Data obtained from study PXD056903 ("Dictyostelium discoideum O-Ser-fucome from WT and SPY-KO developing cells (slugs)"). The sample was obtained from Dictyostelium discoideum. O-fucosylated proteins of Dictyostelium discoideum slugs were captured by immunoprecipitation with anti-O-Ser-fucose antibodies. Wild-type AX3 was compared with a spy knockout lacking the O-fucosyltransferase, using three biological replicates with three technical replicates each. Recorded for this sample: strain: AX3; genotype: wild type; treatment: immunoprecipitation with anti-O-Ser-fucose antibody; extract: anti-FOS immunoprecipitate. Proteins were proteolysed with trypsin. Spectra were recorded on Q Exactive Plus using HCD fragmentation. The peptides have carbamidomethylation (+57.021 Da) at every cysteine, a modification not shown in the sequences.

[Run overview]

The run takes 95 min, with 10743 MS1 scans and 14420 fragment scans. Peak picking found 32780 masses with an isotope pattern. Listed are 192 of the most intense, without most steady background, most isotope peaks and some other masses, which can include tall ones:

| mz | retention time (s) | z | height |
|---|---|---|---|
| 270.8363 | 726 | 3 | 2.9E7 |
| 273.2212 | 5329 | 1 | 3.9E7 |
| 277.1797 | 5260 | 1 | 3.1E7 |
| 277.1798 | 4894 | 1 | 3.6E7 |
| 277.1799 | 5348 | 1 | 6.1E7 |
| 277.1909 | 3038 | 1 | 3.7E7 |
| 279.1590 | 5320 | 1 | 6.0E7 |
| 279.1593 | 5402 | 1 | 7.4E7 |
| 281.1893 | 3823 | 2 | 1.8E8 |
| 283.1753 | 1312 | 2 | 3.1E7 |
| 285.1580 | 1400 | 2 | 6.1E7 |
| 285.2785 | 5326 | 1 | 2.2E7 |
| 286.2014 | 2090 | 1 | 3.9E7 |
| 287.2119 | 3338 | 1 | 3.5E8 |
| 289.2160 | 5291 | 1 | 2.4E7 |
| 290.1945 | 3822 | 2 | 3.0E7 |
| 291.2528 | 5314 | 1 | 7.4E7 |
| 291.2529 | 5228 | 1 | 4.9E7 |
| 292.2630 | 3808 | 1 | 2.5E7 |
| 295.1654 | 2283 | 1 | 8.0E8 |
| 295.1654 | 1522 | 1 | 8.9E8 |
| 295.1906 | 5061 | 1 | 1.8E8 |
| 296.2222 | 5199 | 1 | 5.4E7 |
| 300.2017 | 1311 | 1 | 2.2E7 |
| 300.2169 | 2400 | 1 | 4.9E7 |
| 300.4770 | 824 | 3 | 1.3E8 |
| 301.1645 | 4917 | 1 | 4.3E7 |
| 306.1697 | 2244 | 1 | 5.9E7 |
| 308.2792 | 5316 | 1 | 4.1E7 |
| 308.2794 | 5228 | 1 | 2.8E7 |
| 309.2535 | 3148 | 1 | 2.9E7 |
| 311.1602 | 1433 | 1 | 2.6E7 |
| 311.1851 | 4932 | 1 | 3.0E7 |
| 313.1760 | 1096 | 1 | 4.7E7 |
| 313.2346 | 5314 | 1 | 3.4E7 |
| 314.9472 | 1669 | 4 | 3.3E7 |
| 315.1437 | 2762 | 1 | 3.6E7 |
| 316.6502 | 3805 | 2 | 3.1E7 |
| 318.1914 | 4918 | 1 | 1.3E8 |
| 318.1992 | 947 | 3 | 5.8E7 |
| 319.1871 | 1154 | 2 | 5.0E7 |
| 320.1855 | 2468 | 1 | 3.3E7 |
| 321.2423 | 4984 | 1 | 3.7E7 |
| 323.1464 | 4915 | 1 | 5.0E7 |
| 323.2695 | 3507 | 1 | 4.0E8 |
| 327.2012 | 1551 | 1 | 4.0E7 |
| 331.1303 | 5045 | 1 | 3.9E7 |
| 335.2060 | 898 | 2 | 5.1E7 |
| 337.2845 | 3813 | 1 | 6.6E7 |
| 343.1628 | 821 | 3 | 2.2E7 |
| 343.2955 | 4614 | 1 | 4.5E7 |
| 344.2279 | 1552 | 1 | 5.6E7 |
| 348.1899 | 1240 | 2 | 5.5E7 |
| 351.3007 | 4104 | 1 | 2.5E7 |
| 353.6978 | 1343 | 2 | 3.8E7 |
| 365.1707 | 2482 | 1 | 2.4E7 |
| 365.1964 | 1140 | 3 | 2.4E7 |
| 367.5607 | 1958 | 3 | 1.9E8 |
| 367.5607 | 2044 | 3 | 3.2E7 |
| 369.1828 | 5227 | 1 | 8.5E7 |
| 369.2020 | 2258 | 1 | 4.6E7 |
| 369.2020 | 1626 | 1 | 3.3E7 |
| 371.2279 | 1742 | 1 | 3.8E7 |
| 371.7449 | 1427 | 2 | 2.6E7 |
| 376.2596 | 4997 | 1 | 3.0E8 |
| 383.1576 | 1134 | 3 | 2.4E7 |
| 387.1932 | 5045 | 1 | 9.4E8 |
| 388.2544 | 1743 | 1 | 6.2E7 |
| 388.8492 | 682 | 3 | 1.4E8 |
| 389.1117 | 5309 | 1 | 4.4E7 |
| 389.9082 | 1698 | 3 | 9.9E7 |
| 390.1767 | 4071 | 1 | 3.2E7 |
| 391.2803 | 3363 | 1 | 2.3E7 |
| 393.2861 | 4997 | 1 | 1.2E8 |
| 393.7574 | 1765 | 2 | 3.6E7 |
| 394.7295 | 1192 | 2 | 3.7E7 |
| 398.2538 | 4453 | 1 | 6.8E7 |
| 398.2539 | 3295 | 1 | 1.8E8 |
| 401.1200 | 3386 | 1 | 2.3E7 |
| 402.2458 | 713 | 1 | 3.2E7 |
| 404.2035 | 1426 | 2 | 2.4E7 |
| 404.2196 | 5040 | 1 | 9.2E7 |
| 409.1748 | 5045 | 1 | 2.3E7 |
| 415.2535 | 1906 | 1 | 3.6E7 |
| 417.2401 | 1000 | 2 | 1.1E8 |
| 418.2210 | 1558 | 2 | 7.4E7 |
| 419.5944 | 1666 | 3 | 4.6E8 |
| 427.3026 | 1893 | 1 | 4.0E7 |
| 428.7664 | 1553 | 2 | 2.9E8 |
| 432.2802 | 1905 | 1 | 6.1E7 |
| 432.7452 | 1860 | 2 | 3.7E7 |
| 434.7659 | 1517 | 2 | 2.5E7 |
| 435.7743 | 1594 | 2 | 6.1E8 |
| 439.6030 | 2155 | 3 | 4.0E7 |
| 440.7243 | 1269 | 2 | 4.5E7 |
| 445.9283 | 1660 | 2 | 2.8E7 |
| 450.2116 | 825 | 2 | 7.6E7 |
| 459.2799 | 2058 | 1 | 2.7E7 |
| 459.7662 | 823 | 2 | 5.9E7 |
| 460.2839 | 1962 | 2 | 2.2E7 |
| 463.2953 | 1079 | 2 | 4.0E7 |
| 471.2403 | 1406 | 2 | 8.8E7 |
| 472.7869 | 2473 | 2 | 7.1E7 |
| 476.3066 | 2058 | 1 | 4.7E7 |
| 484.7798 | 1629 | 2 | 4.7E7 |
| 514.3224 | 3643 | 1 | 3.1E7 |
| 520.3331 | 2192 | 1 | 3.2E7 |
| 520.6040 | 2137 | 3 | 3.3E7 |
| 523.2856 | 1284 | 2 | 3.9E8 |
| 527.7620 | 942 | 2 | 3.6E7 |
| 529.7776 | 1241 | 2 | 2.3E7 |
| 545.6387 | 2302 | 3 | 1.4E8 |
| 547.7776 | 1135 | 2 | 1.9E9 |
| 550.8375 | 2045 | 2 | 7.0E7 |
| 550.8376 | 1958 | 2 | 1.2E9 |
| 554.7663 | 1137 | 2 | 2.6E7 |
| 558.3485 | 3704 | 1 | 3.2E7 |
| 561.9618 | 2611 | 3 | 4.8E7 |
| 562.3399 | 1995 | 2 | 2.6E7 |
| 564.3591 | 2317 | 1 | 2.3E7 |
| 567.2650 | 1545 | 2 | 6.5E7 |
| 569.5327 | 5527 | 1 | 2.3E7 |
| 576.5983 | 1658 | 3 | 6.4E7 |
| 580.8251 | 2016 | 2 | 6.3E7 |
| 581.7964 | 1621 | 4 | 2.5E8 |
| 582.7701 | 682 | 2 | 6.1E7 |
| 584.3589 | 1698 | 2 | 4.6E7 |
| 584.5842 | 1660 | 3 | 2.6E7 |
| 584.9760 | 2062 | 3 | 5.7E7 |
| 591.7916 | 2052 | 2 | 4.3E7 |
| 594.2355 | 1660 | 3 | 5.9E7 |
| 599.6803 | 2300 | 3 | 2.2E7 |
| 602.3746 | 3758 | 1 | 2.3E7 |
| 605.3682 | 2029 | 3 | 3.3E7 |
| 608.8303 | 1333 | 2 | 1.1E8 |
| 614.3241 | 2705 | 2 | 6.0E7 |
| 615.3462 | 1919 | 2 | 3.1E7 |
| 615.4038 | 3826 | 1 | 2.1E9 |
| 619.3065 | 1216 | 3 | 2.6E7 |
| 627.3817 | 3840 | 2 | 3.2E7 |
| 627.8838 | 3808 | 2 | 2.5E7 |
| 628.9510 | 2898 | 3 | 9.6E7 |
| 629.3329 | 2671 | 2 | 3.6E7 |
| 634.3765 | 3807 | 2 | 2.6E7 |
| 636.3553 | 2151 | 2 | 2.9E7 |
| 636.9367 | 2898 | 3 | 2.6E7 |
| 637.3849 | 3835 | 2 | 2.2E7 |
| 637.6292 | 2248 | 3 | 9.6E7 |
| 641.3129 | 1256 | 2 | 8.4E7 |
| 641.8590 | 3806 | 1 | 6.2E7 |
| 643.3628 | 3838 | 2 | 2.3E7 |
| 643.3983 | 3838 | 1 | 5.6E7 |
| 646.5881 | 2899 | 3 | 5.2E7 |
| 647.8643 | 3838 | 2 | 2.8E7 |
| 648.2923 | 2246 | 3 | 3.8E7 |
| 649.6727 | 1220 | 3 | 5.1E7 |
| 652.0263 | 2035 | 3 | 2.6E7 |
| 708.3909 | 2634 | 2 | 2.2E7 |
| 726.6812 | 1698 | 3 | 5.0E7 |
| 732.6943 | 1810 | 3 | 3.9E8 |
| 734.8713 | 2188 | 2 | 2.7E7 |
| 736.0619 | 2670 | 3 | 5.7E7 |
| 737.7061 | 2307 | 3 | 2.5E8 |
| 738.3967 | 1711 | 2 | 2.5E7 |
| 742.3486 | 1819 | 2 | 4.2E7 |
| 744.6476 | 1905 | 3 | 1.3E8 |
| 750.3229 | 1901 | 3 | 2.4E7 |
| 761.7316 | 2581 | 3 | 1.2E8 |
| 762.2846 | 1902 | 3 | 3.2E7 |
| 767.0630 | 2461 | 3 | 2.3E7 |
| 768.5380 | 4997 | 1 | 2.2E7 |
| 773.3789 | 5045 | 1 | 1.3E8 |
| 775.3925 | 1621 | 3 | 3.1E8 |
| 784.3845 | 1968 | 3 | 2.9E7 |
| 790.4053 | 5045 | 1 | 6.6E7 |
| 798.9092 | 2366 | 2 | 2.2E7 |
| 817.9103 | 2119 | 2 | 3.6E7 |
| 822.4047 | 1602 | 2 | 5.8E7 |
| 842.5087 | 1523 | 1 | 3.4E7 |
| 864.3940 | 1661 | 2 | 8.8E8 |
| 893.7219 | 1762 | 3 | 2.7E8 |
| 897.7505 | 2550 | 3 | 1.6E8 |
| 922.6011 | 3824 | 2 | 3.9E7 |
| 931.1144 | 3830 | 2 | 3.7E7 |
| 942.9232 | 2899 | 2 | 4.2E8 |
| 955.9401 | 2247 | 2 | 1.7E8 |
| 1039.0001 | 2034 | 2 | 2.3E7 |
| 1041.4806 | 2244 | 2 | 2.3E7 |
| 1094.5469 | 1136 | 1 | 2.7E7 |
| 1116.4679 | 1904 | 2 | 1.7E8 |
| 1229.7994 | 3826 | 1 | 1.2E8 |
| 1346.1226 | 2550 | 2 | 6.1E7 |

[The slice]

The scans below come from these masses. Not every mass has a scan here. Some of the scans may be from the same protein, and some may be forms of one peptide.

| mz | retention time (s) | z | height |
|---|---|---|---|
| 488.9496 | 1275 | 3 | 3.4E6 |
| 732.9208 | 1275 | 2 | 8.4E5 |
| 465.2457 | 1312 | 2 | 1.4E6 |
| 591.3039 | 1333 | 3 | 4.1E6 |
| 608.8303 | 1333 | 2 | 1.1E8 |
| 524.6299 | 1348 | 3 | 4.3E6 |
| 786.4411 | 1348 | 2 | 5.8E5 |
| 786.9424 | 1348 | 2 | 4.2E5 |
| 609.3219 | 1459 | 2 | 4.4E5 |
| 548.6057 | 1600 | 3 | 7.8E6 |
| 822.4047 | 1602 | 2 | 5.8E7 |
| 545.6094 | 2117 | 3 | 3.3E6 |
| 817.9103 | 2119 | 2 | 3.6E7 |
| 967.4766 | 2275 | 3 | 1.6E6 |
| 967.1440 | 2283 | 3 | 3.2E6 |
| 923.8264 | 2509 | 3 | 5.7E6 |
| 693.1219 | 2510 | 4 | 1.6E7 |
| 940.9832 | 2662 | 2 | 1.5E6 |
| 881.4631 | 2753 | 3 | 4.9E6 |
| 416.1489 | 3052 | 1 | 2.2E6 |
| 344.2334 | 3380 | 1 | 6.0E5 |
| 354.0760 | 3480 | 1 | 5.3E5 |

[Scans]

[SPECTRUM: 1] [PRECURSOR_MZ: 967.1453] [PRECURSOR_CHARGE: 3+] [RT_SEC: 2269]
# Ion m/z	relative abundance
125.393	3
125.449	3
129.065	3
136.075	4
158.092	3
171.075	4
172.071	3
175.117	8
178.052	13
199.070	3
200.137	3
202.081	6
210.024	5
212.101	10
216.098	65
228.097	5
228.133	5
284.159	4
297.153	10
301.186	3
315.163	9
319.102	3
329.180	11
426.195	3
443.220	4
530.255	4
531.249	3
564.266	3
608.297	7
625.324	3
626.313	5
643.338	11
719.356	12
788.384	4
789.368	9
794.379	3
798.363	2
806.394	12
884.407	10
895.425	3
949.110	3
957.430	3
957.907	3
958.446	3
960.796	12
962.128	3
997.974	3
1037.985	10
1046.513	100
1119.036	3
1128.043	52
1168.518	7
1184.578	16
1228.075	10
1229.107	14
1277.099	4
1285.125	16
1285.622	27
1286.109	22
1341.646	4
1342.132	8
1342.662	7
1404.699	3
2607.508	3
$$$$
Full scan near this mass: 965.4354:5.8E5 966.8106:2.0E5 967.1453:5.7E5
Match: TNINSLYPNLSQDRINANASTFNSSR isolated at M+2, strong
Annotated peaks:
- imm(Y), 136.075
- y1-NH3, 158.092
- y1, 175.117
- b2-NH3, 199.070
- NI-CO internal, 200.137
- NS internal, 202.081
- PN internal, 212.101
- b2, 216.098
- NI internal, 228.133
- INS-H2O internal, 297.153
- a3, 301.186
- INS internal, 315.163
- b3, 329.180
- b4-NH3, 426.195
- b4, 443.220
- b5, 530.255
- b6-H2O, 625.324
- b6-NH3, 626.313
- b6, 643.338
- y13(2+), 719.356
- b7-H2O, 788.384
- b7-NH3, 789.368
- y7, 798.363
- b7, 806.394
- y16(2+), 884.407
- precursor-NH3(3+), 960.796
- y18(2+), 997.974
- y19-NH3(2+), 1037.985
- y19(2+), 1046.513
- y20-H2O(2+), 1119.036
- y20(2+), 1128.043
- y11, 1168.518
- y21(2+), 1184.578
- y22(2+), 1228.075
- y23(2+), 1285.125
- y23(2+) isotope, 1285.622
- y24(2+), 1341.646

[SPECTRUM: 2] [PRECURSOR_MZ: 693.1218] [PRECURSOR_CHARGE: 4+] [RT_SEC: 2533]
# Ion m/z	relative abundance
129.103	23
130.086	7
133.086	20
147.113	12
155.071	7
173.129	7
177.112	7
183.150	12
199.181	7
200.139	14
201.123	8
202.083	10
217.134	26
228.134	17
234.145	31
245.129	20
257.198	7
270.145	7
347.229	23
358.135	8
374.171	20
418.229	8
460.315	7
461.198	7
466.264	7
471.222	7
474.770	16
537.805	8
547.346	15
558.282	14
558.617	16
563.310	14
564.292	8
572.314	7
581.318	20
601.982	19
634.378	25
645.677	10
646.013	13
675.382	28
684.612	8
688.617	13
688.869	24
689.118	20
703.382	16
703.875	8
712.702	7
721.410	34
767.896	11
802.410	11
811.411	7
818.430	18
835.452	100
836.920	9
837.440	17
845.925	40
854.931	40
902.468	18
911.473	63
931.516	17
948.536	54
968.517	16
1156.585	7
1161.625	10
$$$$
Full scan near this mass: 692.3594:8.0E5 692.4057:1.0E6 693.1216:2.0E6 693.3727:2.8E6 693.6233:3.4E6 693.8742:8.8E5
Match: KKPISSTFNASPFESSIINSSSILSK, very strong
Annotated peaks:
- b2(2+), 129.103
- y1-NH3, 130.086
- y1, 147.113
- IS-CO internal, 173.129
- IN-CO internal, 200.139
- IS internal, 201.123
- NS internal, 202.083
- PF-CO internal, 217.134
- IN internal, 228.134
- y2, 234.145
- PF internal, 245.129
- b2, 257.198
- y3, 347.229
- PFE internal, 374.171
- y8(2+), 418.229
- y4, 460.315
- y9-NH3(2+), 466.264
- y9(2+), 474.770
- b10(2+), 537.805
- y5, 547.346
- b11-H2O(2+), 572.314
- b11(2+), 581.318
- y6, 634.378
- b18(3+), 645.677
- b18(3+) isotope, 646.013
- precursor-H2O(4+), 688.617
- precursor-NH3(4+), 688.869
- precursor-NH3(4+) isotope, 689.118
- b13(2+), 703.382
- b20(3+), 712.702
- y7, 721.410
- b14(2+), 767.896
- b15-H2O(2+), 802.410
- b15(2+), 811.411
- y8-NH3, 818.430
- y8, 835.452
- b16-H2O(2+), 845.925
- b16(2+), 854.931
- b17-H2O(2+), 902.468
- b17(2+), 911.473
- y9-NH3, 931.516
- y9, 948.536
- b11, 1161.625

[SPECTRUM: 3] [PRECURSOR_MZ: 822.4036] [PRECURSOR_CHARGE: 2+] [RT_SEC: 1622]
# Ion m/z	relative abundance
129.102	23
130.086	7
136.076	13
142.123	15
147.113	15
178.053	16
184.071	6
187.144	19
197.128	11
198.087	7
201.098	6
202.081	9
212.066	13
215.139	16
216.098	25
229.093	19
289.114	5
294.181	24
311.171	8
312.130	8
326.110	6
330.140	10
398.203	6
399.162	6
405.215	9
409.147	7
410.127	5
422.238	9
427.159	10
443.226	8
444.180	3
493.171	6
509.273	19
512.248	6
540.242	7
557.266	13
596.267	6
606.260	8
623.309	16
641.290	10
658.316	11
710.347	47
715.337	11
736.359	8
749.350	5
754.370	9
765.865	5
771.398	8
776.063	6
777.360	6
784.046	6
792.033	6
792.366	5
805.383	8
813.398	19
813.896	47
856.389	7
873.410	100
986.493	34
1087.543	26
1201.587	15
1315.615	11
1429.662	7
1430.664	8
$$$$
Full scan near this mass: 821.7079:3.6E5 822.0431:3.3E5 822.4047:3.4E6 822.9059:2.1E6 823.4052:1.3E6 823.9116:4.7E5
Match: ITNNNTIYSNSQFK, very strong
Annotated peaks:
- y1-H2O, 129.102
- y1-NH3, 130.086
- imm(Y), 136.076
- y1, 147.113
- SN-H2O internal, 184.071
- a2, 187.144
- b2-H2O, 197.128
- TN-H2O internal, 198.087
- NN-CO internal, 201.098
- SN internal, 202.081
- b2, 215.139
- TN internal, 216.098
- NN internal, 229.093
- SNS internal, 289.114
- y2, 294.181
- b3-H2O, 311.171
- TNN-H2O internal, 312.130
- TNN internal, 330.140
- y3-NH3, 405.215
- y3, 422.238
- b4, 443.226
- y4, 509.273
- b5-NH3, 540.242
- b5, 557.266
- y5, 623.309
- b6-NH3, 641.290
- b6, 658.316
- y6, 710.347
- y12(2+), 715.337
- b7-NH3, 754.370
- y13(2+), 765.865
- b7, 771.398
- precursor-H2O(2+), 813.398
- precursor-NH3(2+), 813.896
- y7-NH3, 856.389
- y7, 873.410
- y8, 986.493
- y9, 1087.543
- y10, 1201.587
- y11, 1315.615
- y12, 1429.662
- y12 isotope, 1430.664

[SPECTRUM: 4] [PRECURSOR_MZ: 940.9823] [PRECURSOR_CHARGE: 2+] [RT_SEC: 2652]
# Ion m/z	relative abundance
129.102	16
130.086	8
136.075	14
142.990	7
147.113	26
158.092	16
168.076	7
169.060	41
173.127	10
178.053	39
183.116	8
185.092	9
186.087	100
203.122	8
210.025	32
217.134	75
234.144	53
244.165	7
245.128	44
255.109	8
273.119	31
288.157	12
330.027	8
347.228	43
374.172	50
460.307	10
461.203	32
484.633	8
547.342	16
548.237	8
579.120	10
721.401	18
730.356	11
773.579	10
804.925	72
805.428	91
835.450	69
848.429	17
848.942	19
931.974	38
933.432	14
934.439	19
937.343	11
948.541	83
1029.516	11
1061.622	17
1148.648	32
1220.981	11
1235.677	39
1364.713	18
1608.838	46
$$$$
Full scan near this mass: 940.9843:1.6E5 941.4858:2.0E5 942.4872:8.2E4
Against scan 2, the neutral mass is about 888.51 Da lighter. Shared peaks include scan 2's y1, y2, y3, y4, y5, y7, y8 and y9. Shifted by that mass: scan 2's b11 to 273.119 (b3 here).
Match: NASPFESSIINSSSILSK, very strong
Annotated peaks:
- y1-H2O, 129.102
- y1-NH3, 130.086
- y1, 147.113
- a2, 158.092
- b2-H2O, 168.076
- b2-NH3, 169.060
- SP internal, 185.092
- b2, 186.087
- y2, 234.144
- a3, 245.128
- b3-H2O, 255.109
- b3, 273.119
- SSI internal, 288.157
- y3, 347.228
- PFE internal, 374.172
- y4, 460.307
- SPFE internal, 461.203
- y5, 547.342
- PFESS internal, 548.237
- y7, 721.401
- y15(2+), 804.925
- y15(2+) isotope, 805.428
- y8, 835.450
- y16(2+), 848.429
- precursor-H2O(2+), 931.974
- b9, 933.432
- y9, 948.541
- y10, 1061.622
- y11, 1148.648
- y12, 1235.677
- y13, 1364.713
- y15, 1608.838

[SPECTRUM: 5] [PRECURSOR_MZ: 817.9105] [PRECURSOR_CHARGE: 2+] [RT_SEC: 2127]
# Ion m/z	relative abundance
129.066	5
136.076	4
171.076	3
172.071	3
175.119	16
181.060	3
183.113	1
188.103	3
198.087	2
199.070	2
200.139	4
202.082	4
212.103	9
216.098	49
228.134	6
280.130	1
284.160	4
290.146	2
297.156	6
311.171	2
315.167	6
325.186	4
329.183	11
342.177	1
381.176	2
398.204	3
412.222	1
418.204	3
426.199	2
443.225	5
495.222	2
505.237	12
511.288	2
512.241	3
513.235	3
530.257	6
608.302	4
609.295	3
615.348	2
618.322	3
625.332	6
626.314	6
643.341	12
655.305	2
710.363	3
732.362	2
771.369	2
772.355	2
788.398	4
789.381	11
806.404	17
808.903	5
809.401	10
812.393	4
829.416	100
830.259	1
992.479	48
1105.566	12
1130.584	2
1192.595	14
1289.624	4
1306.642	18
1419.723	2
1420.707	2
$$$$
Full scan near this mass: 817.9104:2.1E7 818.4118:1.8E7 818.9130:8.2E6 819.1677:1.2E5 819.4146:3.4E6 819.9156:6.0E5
Match: TNINSLYPNLSQDR, very strong
Annotated peaks:
- imm(Y), 136.076
- y1, 175.119
- a2, 188.103
- b2-H2O, 198.087
- b2-NH3, 199.070
- NI-CO internal, 200.139
- NS internal, 202.082
- PN internal, 212.103
- b2, 216.098
- NI internal, 228.134
- y2, 290.146
- INS-H2O internal, 297.156
- b3-H2O, 311.171
- INS internal, 315.167
- PNL internal, 325.186
- b3, 329.183
- NIN internal, 342.177
- PNLS internal, 412.222
- y3, 418.204
- b4-NH3, 426.199
- b4, 443.225
- y4, 505.237
- b5-H2O, 512.241
- b5-NH3, 513.235
- b5, 530.257
- a6, 615.348
- y5, 618.322
- b6-H2O, 625.332
- b6-NH3, 626.314
- b6, 643.341
- PNLSQD internal, 655.305
- y12(2+), 710.363
- y6, 732.362
- b7-H2O, 788.398
- b7-NH3, 789.381
- b7, 806.404
- precursor-H2O(2+), 808.903
- precursor-NH3(2+), 809.401
- y7-NH3, 812.393
- y7, 829.416
- y8, 992.479
- y9, 1105.566
- b10, 1130.584
- y10, 1192.595
- y11, 1306.642
- y12, 1419.723

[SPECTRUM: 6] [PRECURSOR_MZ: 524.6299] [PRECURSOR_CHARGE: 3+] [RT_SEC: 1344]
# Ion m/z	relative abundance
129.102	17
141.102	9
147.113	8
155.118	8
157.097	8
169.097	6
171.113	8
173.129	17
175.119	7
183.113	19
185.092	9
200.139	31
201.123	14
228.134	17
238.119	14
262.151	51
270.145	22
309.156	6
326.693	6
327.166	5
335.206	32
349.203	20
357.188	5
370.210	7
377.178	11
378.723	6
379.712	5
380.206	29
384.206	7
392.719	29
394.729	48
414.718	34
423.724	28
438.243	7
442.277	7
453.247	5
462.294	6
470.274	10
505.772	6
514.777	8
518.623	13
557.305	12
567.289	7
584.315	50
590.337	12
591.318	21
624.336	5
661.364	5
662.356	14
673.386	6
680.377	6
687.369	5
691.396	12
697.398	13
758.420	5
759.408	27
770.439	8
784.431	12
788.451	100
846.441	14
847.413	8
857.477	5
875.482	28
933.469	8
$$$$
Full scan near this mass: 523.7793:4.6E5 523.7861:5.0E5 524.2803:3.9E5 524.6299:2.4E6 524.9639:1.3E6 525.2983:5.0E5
Match: NIKNNLSPTQTTLK, very strong
Annotated peaks:
- y1-H2O, 129.102
- y1, 147.113
- SP-CO internal, 157.097
- LS-CO internal, 173.129
- LS-H2O internal, 183.113
- SP internal, 185.092
- a2, 200.139
- LS internal, 201.123
- b2, 228.134
- PTQ-H2O internal, 309.156
- PTQ internal, 327.166
- b6(2+), 349.203
- KNN internal, 357.188
- b7-NH3(2+), 384.206
- b7(2+), 392.719
- y7(2+), 394.729
- y8(2+), 438.243
- a4, 442.277
- b4-NH3, 453.247
- y4, 462.294
- b4, 470.274
- precursor-H2O(3+), 518.623
- b5-NH3, 567.289
- b5, 584.315
- y6-H2O, 673.386
- b6-NH3, 680.377
- y6, 691.396
- b6, 697.398
- y7-H2O, 770.439
- b7, 784.431
- y7, 788.451
- y8-H2O, 857.477
- y8, 875.482

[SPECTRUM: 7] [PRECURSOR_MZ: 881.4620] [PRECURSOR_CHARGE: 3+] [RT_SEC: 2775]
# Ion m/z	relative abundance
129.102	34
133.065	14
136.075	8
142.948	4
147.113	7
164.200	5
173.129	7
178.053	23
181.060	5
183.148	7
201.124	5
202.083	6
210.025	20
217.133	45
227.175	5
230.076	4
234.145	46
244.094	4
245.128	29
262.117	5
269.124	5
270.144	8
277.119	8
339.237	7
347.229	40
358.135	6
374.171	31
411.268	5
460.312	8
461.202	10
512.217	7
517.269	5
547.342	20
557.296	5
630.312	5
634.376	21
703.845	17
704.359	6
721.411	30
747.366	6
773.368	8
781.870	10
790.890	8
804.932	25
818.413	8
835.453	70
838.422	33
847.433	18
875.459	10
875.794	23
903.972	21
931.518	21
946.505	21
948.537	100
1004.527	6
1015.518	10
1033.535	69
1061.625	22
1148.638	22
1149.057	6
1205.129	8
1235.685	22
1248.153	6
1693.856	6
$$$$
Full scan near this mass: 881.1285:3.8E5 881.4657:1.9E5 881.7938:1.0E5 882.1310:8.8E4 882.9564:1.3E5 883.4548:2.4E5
Match: KPISSTFNASPFESSIINSSSILSK isolated at M+1, very strong
Annotated peaks:
- y1-H2O, 129.102
- y1, 147.113
- IS-CO internal, 173.129
- IS internal, 201.124
- NS internal, 202.083
- PF-CO internal, 217.133
- II internal, 227.175
- y2, 234.145
- PF internal, 245.128
- FN internal, 262.117
- FE internal, 277.119
- b3, 339.237
- y3, 347.229
- PFE internal, 374.171
- y4, 460.312
- SPFE internal, 461.202
- b10(2+), 517.269
- y5, 547.342
- b12-H2O(2+), 630.312
- y6, 634.376
- b13(2+), 703.845
- y7, 721.411
- b14(2+), 747.366
- b15-H2O(2+), 781.870
- b15(2+), 790.890
- y15(2+), 804.932
- y8-NH3, 818.413
- y8, 835.453
- b16-H2O(2+), 838.422
- b16(2+), 847.433
- b8, 875.459
- b17(2+), 903.972
- y9-NH3, 931.518
- b9, 946.505
- y9, 948.537
- b10-H2O, 1015.518
- b10, 1033.535
- y10, 1061.625
- y11, 1148.638
- y12, 1235.685
- b24(2+), 1248.153
- b16, 1693.856

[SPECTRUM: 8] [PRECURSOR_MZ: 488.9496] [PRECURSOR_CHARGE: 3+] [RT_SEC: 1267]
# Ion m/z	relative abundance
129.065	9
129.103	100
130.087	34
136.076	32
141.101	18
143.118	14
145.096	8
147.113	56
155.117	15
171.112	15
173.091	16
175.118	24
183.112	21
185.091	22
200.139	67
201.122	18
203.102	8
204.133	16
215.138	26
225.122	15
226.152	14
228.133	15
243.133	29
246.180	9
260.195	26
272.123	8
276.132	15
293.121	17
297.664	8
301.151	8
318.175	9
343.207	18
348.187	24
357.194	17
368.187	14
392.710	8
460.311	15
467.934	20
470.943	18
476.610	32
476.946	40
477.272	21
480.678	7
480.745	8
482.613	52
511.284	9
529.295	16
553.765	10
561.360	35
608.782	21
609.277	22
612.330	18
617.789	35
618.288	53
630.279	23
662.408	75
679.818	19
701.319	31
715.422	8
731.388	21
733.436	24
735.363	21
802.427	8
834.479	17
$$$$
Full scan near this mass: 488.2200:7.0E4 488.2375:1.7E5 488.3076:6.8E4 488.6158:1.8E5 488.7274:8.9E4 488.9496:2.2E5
Match: KPTTTTTATTSILK isolated at M+1, very strong
Annotated peaks:
- y1-H2O, 129.103
- y1-NH3, 130.087
- y1, 147.113
- b2, 226.152
- y2, 260.195
- b7-H2O(2+), 357.194
- b8-H2O(2+), 392.710
- y4, 460.311
- precursor-H2O(3+), 482.613
- b5-H2O, 511.284
- b5, 529.295
- y5, 561.360
- b6-H2O, 612.330
- y6, 662.408
- y7-H2O, 715.422
- b7, 731.388
- y7, 733.436
- b8, 802.427
- y8, 834.479

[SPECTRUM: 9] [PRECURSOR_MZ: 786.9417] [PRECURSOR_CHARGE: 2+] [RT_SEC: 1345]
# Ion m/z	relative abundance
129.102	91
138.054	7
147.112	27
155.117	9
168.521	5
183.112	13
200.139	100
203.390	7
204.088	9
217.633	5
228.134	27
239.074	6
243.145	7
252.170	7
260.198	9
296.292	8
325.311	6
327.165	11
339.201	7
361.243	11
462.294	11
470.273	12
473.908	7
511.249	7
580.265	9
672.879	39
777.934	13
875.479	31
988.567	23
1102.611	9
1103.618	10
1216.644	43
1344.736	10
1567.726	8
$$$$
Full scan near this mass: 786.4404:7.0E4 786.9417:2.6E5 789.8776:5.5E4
Match: NIKNNLSPTQTTLK isolated at M+1, very strong
Annotated peaks:
- y1-H2O, 129.102
- y1, 147.112
- a2, 200.139
- b2, 228.134
- KN internal, 243.145
- y2, 260.198
- PTQ internal, 327.165
- b3-NH3, 339.201
- y3, 361.243
- y4, 462.294
- b4, 470.273
- y12(2+), 672.879
- precursor-NH3(2+), 777.934
- y8, 875.479
- y9, 988.567
- y10, 1102.611
- y10 isotope, 1103.618
- y11, 1216.644
- y12, 1344.736

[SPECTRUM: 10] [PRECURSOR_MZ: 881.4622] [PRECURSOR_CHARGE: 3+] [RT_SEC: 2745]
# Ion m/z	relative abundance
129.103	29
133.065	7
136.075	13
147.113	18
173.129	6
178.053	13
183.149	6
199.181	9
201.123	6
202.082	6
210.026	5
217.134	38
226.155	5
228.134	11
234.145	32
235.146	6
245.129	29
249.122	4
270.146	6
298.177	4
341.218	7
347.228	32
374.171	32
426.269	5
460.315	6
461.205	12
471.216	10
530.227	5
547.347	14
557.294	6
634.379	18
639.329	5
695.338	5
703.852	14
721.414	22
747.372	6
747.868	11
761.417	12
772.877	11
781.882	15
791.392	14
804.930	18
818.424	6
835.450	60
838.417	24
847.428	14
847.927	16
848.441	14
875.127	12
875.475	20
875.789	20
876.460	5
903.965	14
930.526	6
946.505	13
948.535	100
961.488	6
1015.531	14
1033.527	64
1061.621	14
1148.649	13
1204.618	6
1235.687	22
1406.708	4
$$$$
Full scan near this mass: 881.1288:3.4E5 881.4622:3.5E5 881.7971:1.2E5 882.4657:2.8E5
Match: KPISSTFNASPFESSIINSSSILSK isolated at M+1, very strong
Annotated peaks:
- y1-H2O, 129.103
- y1, 147.113
- IS-CO internal, 173.129
- IS internal, 201.123
- NS internal, 202.082
- PF-CO internal, 217.134
- b2, 226.155
- IN internal, 228.134
- y2, 234.145
- PF internal, 245.129
- TF internal, 249.122
- PIS internal, 298.177
- IIN internal, 341.218
- y3, 347.228
- PFE internal, 374.171
- b4, 426.269
- y4, 460.315
- SPFE internal, 461.205
- y5, 547.347
- y6, 634.379
- b12(2+), 639.329
- b13-NH3(2+), 695.338
- b13(2+), 703.852
- y7, 721.414
- b14(2+), 747.372
- b14(2+) isotope, 747.868
- b7, 761.417
- b15-H2O(2+), 781.882
- y15(2+), 804.930
- y8-NH3, 818.424
- y8, 835.450
- b16-H2O(2+), 838.417
- b16(2+), 847.428
- b16(2+) isotope, 847.927
- y16(2+), 848.441
- precursor-H2O(3+), 875.127
- b8, 875.475
- b17(2+), 903.965
- y9-H2O, 930.526
- b9, 946.505
- y9, 948.535
- b10-H2O, 1015.531
- b10, 1033.527
- y10, 1061.621
- y11, 1148.649
- b23(2+), 1204.618
- y12, 1235.687
- b13, 1406.708

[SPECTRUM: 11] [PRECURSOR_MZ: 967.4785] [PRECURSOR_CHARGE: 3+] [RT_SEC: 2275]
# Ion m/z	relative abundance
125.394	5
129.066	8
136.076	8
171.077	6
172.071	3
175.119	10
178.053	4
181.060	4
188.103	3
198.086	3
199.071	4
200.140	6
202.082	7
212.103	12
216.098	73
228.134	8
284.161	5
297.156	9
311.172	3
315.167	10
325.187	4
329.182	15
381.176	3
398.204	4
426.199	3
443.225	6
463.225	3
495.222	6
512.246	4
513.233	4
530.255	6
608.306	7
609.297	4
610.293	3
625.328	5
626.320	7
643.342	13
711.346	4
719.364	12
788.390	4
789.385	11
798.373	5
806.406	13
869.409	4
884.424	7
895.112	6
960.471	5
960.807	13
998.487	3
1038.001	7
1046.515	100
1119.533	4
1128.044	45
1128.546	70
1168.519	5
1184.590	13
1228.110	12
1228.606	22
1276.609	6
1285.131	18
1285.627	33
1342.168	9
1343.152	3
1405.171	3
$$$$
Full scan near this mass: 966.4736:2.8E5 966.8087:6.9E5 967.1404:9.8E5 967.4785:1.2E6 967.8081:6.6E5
Match: TNINSLYPNLSQDRINANASTFNSSR isolated at M+3, very strong
Annotated peaks:
- imm(Y), 136.076
- y1, 175.119
- a2, 188.103
- b2-H2O, 198.086
- b2-NH3, 199.071
- NI-CO internal, 200.140
- NS internal, 202.082
- PN internal, 212.103
- b2, 216.098
- NI internal, 228.134
- INS-H2O internal, 297.156
- b3-H2O, 311.172
- INS internal, 315.167
- PNL internal, 325.187
- b3, 329.182
- b4-NH3, 426.199
- b4, 443.225
- y4, 463.225
- b5-H2O, 512.246
- b5-NH3, 513.233
- b5, 530.255
- y5, 610.293
- b6-H2O, 625.328
- b6-NH3, 626.320
- b6, 643.342
- y6, 711.346
- y13(2+), 719.364
- b7-H2O, 788.390
- b7-NH3, 789.385
- y7, 798.373
- b7, 806.406
- y8, 869.409
- y16(2+), 884.424
- precursor-H2O(3+), 960.471
- precursor-NH3(3+), 960.807
- y19-NH3(2+), 1038.001
- y19(2+), 1046.515
- y20-NH3(2+), 1119.533
- y20(2+), 1128.044
- y20(2+) isotope, 1128.546
- y11, 1168.519
- y21(2+), 1184.590
- y22(2+), 1228.110
- y22(2+) isotope, 1228.606
- y23-NH3(2+), 1276.609
- y23(2+), 1285.131
- y23(2+) isotope, 1285.627

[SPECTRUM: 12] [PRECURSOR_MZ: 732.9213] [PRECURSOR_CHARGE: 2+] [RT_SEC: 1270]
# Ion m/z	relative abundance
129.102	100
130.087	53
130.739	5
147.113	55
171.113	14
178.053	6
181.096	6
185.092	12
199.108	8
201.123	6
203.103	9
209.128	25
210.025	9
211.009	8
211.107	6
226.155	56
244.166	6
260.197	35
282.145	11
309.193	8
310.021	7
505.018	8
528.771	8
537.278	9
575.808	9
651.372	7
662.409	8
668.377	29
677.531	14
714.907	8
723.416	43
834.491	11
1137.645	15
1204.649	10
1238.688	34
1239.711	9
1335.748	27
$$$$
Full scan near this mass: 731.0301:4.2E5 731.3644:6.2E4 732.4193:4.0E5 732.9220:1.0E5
Match: KPTTTTTATTSILK isolated at M+1, very strong
Annotated peaks:
- y1-H2O, 129.102
- y1-NH3, 130.087
- y1, 147.113
- PT-CO internal, 171.113
- PT-H2O internal, 181.096
- TT-H2O internal, 185.092
- PT internal, 199.108
- SI internal, 201.123
- TT internal, 203.103
- b2-NH3, 209.128
- b2, 226.155
- y2, 260.197
- b3-H2O, 309.193
- b11-H2O(2+), 537.278
- y6, 662.409
- y13(2+), 668.377
- precursor-H2O(2+), 723.416
- y8, 834.491
- y11, 1137.645
- b12, 1204.649
- y12, 1238.688
- y13, 1335.748

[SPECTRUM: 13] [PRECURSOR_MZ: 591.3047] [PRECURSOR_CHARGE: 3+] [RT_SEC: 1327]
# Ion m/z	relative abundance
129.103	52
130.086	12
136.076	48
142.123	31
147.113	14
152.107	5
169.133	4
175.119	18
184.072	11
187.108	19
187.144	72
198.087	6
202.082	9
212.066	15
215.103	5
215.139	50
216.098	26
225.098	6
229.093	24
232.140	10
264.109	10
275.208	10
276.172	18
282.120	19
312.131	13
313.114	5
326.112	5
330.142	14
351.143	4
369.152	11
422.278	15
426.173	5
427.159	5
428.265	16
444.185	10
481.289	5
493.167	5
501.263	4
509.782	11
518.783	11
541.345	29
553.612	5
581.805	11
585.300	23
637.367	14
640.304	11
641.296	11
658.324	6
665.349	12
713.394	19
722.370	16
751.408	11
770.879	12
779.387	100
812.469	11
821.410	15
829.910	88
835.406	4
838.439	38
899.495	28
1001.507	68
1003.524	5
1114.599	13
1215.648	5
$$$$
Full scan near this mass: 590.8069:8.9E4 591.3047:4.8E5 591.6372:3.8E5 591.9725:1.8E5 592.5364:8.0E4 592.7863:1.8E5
Relative to scan 3, this peptide measures about 128.10 Da heavier. Shared peaks include that scan's b2, b6 and y1. Shifted by that mass: that scan's y2 to 422.278 (y3 here), y4 to 637.367 (y5 here), y5 to 751.408 (y6 here), y6 to 838.439 (y7 here), y7 to 1001.507 (y8 here).
Match: ITNNNTIYSNSQFKK, very strong
Annotated peaks:
- y1-H2O, 129.103
- y1-NH3, 130.086
- imm(Y), 136.076
- y1, 147.113
- SN-H2O internal, 184.072
- a2, 187.144
- TN-H2O internal, 198.087
- SN internal, 202.082
- b2, 215.139
- TN internal, 216.098
- NN internal, 229.093
- y2, 275.208
- FK internal, 276.172
- TNN-H2O internal, 312.131
- TNN internal, 330.142
- y3, 422.278
- TNNN internal, 444.185
- y8(2+), 501.263
- y14(3+), 553.612
- precursor-H2O(3+), 585.300
- y5, 637.367
- b6-H2O, 640.304
- b6-NH3, 641.296
- b6, 658.324
- y11(2+), 665.349
- y12(2+), 722.370
- y6, 751.408
- y13-NH3(2+), 770.879
- y13(2+), 779.387
- y7-NH3, 821.410
- y14(2+), 829.910
- y7, 838.439
- y8, 1001.507
- y9, 1114.599
- y10, 1215.648

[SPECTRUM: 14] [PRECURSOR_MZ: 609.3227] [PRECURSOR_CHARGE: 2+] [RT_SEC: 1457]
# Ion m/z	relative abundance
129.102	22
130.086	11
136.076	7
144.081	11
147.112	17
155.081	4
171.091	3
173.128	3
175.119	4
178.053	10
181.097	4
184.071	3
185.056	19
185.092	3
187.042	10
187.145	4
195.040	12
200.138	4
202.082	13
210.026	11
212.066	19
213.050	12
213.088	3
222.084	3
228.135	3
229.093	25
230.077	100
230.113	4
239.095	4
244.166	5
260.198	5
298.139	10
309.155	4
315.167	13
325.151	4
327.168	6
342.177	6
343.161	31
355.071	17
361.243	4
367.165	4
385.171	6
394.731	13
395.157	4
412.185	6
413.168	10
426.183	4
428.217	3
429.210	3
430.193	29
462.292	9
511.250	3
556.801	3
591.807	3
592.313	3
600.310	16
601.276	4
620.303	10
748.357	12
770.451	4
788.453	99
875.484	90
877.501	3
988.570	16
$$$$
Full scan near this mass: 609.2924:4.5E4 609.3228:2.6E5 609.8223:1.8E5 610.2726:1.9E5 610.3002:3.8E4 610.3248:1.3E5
Against scan 6, this peptide measures about 354.24 Da lighter. Shared peaks include that scan's y1, y4, y7, y7(2+) and y8. Shifted by that mass: that scan's b5 to 230.077 (b2 here), b6 to 343.161 (b3 here), b7 to 430.193 (b4 here).
Match: N(deam)NLSPTQTTLK, weak / NN(deam)LSPTQTTLK, weak
Annotated peaks (top candidate):
- y1-H2O, 129.102
- y1-NH3, 130.086
- y1, 147.112
- SP internal, 185.092
- NL-CO internal, 200.138
- a2, 202.082
- b2-H2O, 212.066
- b2-NH3, 213.050
- NL internal, 228.135
- b2, 230.077
- TQ internal, 230.113
- y2, 260.198
- PTQ-H2O internal, 309.155
- a3, 315.167
- b3-H2O, 325.151
- PTQ internal, 327.168
- b3, 343.161
- y3, 361.243
- y7(2+), 394.731
- b4-H2O, 412.185
- b4-NH3, 413.168
- PTQT internal, 428.217
- b4, 430.193
- y4, 462.292
- precursor-H2O(2+), 600.310
- y7-H2O, 770.451
- y7, 788.453
- y8, 875.484
- y9, 988.570

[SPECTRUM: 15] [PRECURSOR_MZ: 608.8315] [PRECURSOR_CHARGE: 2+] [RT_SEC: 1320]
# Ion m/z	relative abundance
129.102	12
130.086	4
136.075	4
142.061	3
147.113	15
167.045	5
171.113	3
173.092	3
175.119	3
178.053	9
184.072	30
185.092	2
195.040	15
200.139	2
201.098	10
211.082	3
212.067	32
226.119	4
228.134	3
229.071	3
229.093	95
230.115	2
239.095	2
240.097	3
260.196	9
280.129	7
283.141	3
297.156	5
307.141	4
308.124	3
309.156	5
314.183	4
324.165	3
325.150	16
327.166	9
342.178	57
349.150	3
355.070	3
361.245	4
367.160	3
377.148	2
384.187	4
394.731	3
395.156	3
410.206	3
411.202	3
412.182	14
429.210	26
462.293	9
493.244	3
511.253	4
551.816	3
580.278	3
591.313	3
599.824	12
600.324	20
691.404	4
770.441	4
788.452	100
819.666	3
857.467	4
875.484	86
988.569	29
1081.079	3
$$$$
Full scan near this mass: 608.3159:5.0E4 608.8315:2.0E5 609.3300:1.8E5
Against scan 6, the neutral mass is about 355.22 Da lighter. Shared peaks include that scan's y1, y4, y6, y7, y7(2+) and y8. Shifted by that mass: that scan's b5 to 229.093 (b2 here), b6 to 342.178 (b3 here), b7 to 429.210 (b4 here).
Match: NNLSPTQTTLK, very strong
Annotated peaks:
- y1-H2O, 129.102
- y1-NH3, 130.086
- y1, 147.113
- SP internal, 185.092
- NL-CO internal, 200.139
- a2, 201.098
- b2-H2O, 211.082
- b2-NH3, 212.067
- NL internal, 228.134
- b2, 229.093
- TQ internal, 230.115
- y2, 260.196
- PTQ-H2O internal, 309.156
- a3, 314.183
- b3-H2O, 324.165
- b3-NH3, 325.150
- PTQ internal, 327.166
- b3, 342.178
- y3, 361.245
- y7(2+), 394.731
- b4-H2O, 411.202
- b4-NH3, 412.182
- b4, 429.210
- y4, 462.293
- precursor-H2O(2+), 599.824
- precursor-NH3(2+), 600.324
- y6, 691.404
- y7-H2O, 770.441
- y7, 788.452
- y8-H2O, 857.467
- y8, 875.484
- y9, 988.569

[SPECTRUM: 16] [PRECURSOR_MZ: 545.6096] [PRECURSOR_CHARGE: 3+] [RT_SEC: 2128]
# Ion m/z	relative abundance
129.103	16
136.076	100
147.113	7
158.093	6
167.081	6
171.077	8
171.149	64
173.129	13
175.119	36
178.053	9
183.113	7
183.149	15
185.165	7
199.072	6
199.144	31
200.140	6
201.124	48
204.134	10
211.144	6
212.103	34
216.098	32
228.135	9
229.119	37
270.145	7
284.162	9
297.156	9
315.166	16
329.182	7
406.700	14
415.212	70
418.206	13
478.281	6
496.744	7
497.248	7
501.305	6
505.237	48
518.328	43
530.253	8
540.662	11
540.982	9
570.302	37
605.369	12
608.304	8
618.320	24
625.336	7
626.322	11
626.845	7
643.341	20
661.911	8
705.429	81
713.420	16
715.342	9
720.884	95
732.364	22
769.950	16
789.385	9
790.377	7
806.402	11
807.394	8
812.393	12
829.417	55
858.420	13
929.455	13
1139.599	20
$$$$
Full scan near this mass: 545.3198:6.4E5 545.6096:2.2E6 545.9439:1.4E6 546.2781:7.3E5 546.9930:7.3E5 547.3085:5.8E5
Same neutral mass as scan 5, at another charge and at about the same time. Shared peaks include scan 5's b6, b7, y1, y3, y4, y5, y6 and y7.
Match: TNINSLYPNLSQDR, very strong
Annotated peaks:
- imm(Y), 136.076
- y1-NH3, 158.093
- y1, 175.119
- b2-NH3, 199.072
- b2, 216.098
- INS-H2O internal, 297.156
- INS internal, 315.166
- b3, 329.182
- y7-NH3(2+), 406.700
- y7(2+), 415.212
- y3, 418.206
- y8(2+), 496.744
- y8(2+) isotope, 497.248
- y4, 505.237
- b5, 530.253
- y5, 618.320
- b6-H2O, 625.336
- b6, 643.341
- y6-NH3, 715.342
- y6, 732.364
- b7-NH3, 789.385
- b7, 806.402
- y7-NH3, 812.393
- y7, 829.417

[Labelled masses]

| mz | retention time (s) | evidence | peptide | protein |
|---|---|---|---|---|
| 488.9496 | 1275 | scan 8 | KPTTTTTATTSILK isolated at M+1 | DDB_G0274915 |
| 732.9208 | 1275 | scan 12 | KPTTTTTATTSILK isolated at M+1 | DDB_G0274915 |
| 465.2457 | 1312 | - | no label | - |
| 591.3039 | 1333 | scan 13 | ITNNNTIYSNSQFKK | DDB_G0274915 |
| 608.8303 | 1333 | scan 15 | NNLSPTQTTLK | DDB_G0274915 |
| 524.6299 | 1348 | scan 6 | NIKNNLSPTQTTLK | DDB_G0274915 |
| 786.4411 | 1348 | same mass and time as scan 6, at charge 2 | NIKNNLSPTQTTLK | DDB_G0274915 |
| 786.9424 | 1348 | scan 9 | NIKNNLSPTQTTLK isolated at M+1 | DDB_G0274915 |
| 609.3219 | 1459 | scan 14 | N(deam)NLSPTQTTLK (site uncertain) | DDB_G0274915 |
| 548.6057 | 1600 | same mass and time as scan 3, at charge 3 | ITNNNTIYSNSQFK | DDB_G0274915 |
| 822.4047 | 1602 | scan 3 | ITNNNTIYSNSQFK | DDB_G0274915 |
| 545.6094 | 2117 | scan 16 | TNINSLYPNLSQDR | DDB_G0274915 |
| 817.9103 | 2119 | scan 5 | TNINSLYPNLSQDR | DDB_G0274915 |
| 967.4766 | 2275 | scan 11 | TNINSLYPNLSQDRINANASTFNSSR isolated at M+3 | DDB_G0274915 |
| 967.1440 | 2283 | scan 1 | TNINSLYPNLSQDRINANASTFNSSR isolated at M+2 | DDB_G0274915 |
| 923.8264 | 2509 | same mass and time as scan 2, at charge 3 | KKPISSTFNASPFESSIINSSSILSK | DDB_G0274915 |
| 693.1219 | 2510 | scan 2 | KKPISSTFNASPFESSIINSSSILSK | DDB_G0274915 |
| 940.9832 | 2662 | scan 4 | NASPFESSIINSSSILSK | DDB_G0274915 |
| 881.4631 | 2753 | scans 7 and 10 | KPISSTFNASPFESSIINSSSILSK isolated at M+1 | DDB_G0274915 |
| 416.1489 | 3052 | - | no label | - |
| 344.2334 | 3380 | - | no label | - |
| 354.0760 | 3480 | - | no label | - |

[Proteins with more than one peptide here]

- Scans 1, 2, 3, 4, 5, 6, 7, 8, 9, 10, 11, 12, 13, 14, 15 and 16: 10 peptides of Nuclear pore complex protein DDB_G0274915 (DDB_G0274915, Q555D2). These scans cover residues 230-323 of its 1839 residues.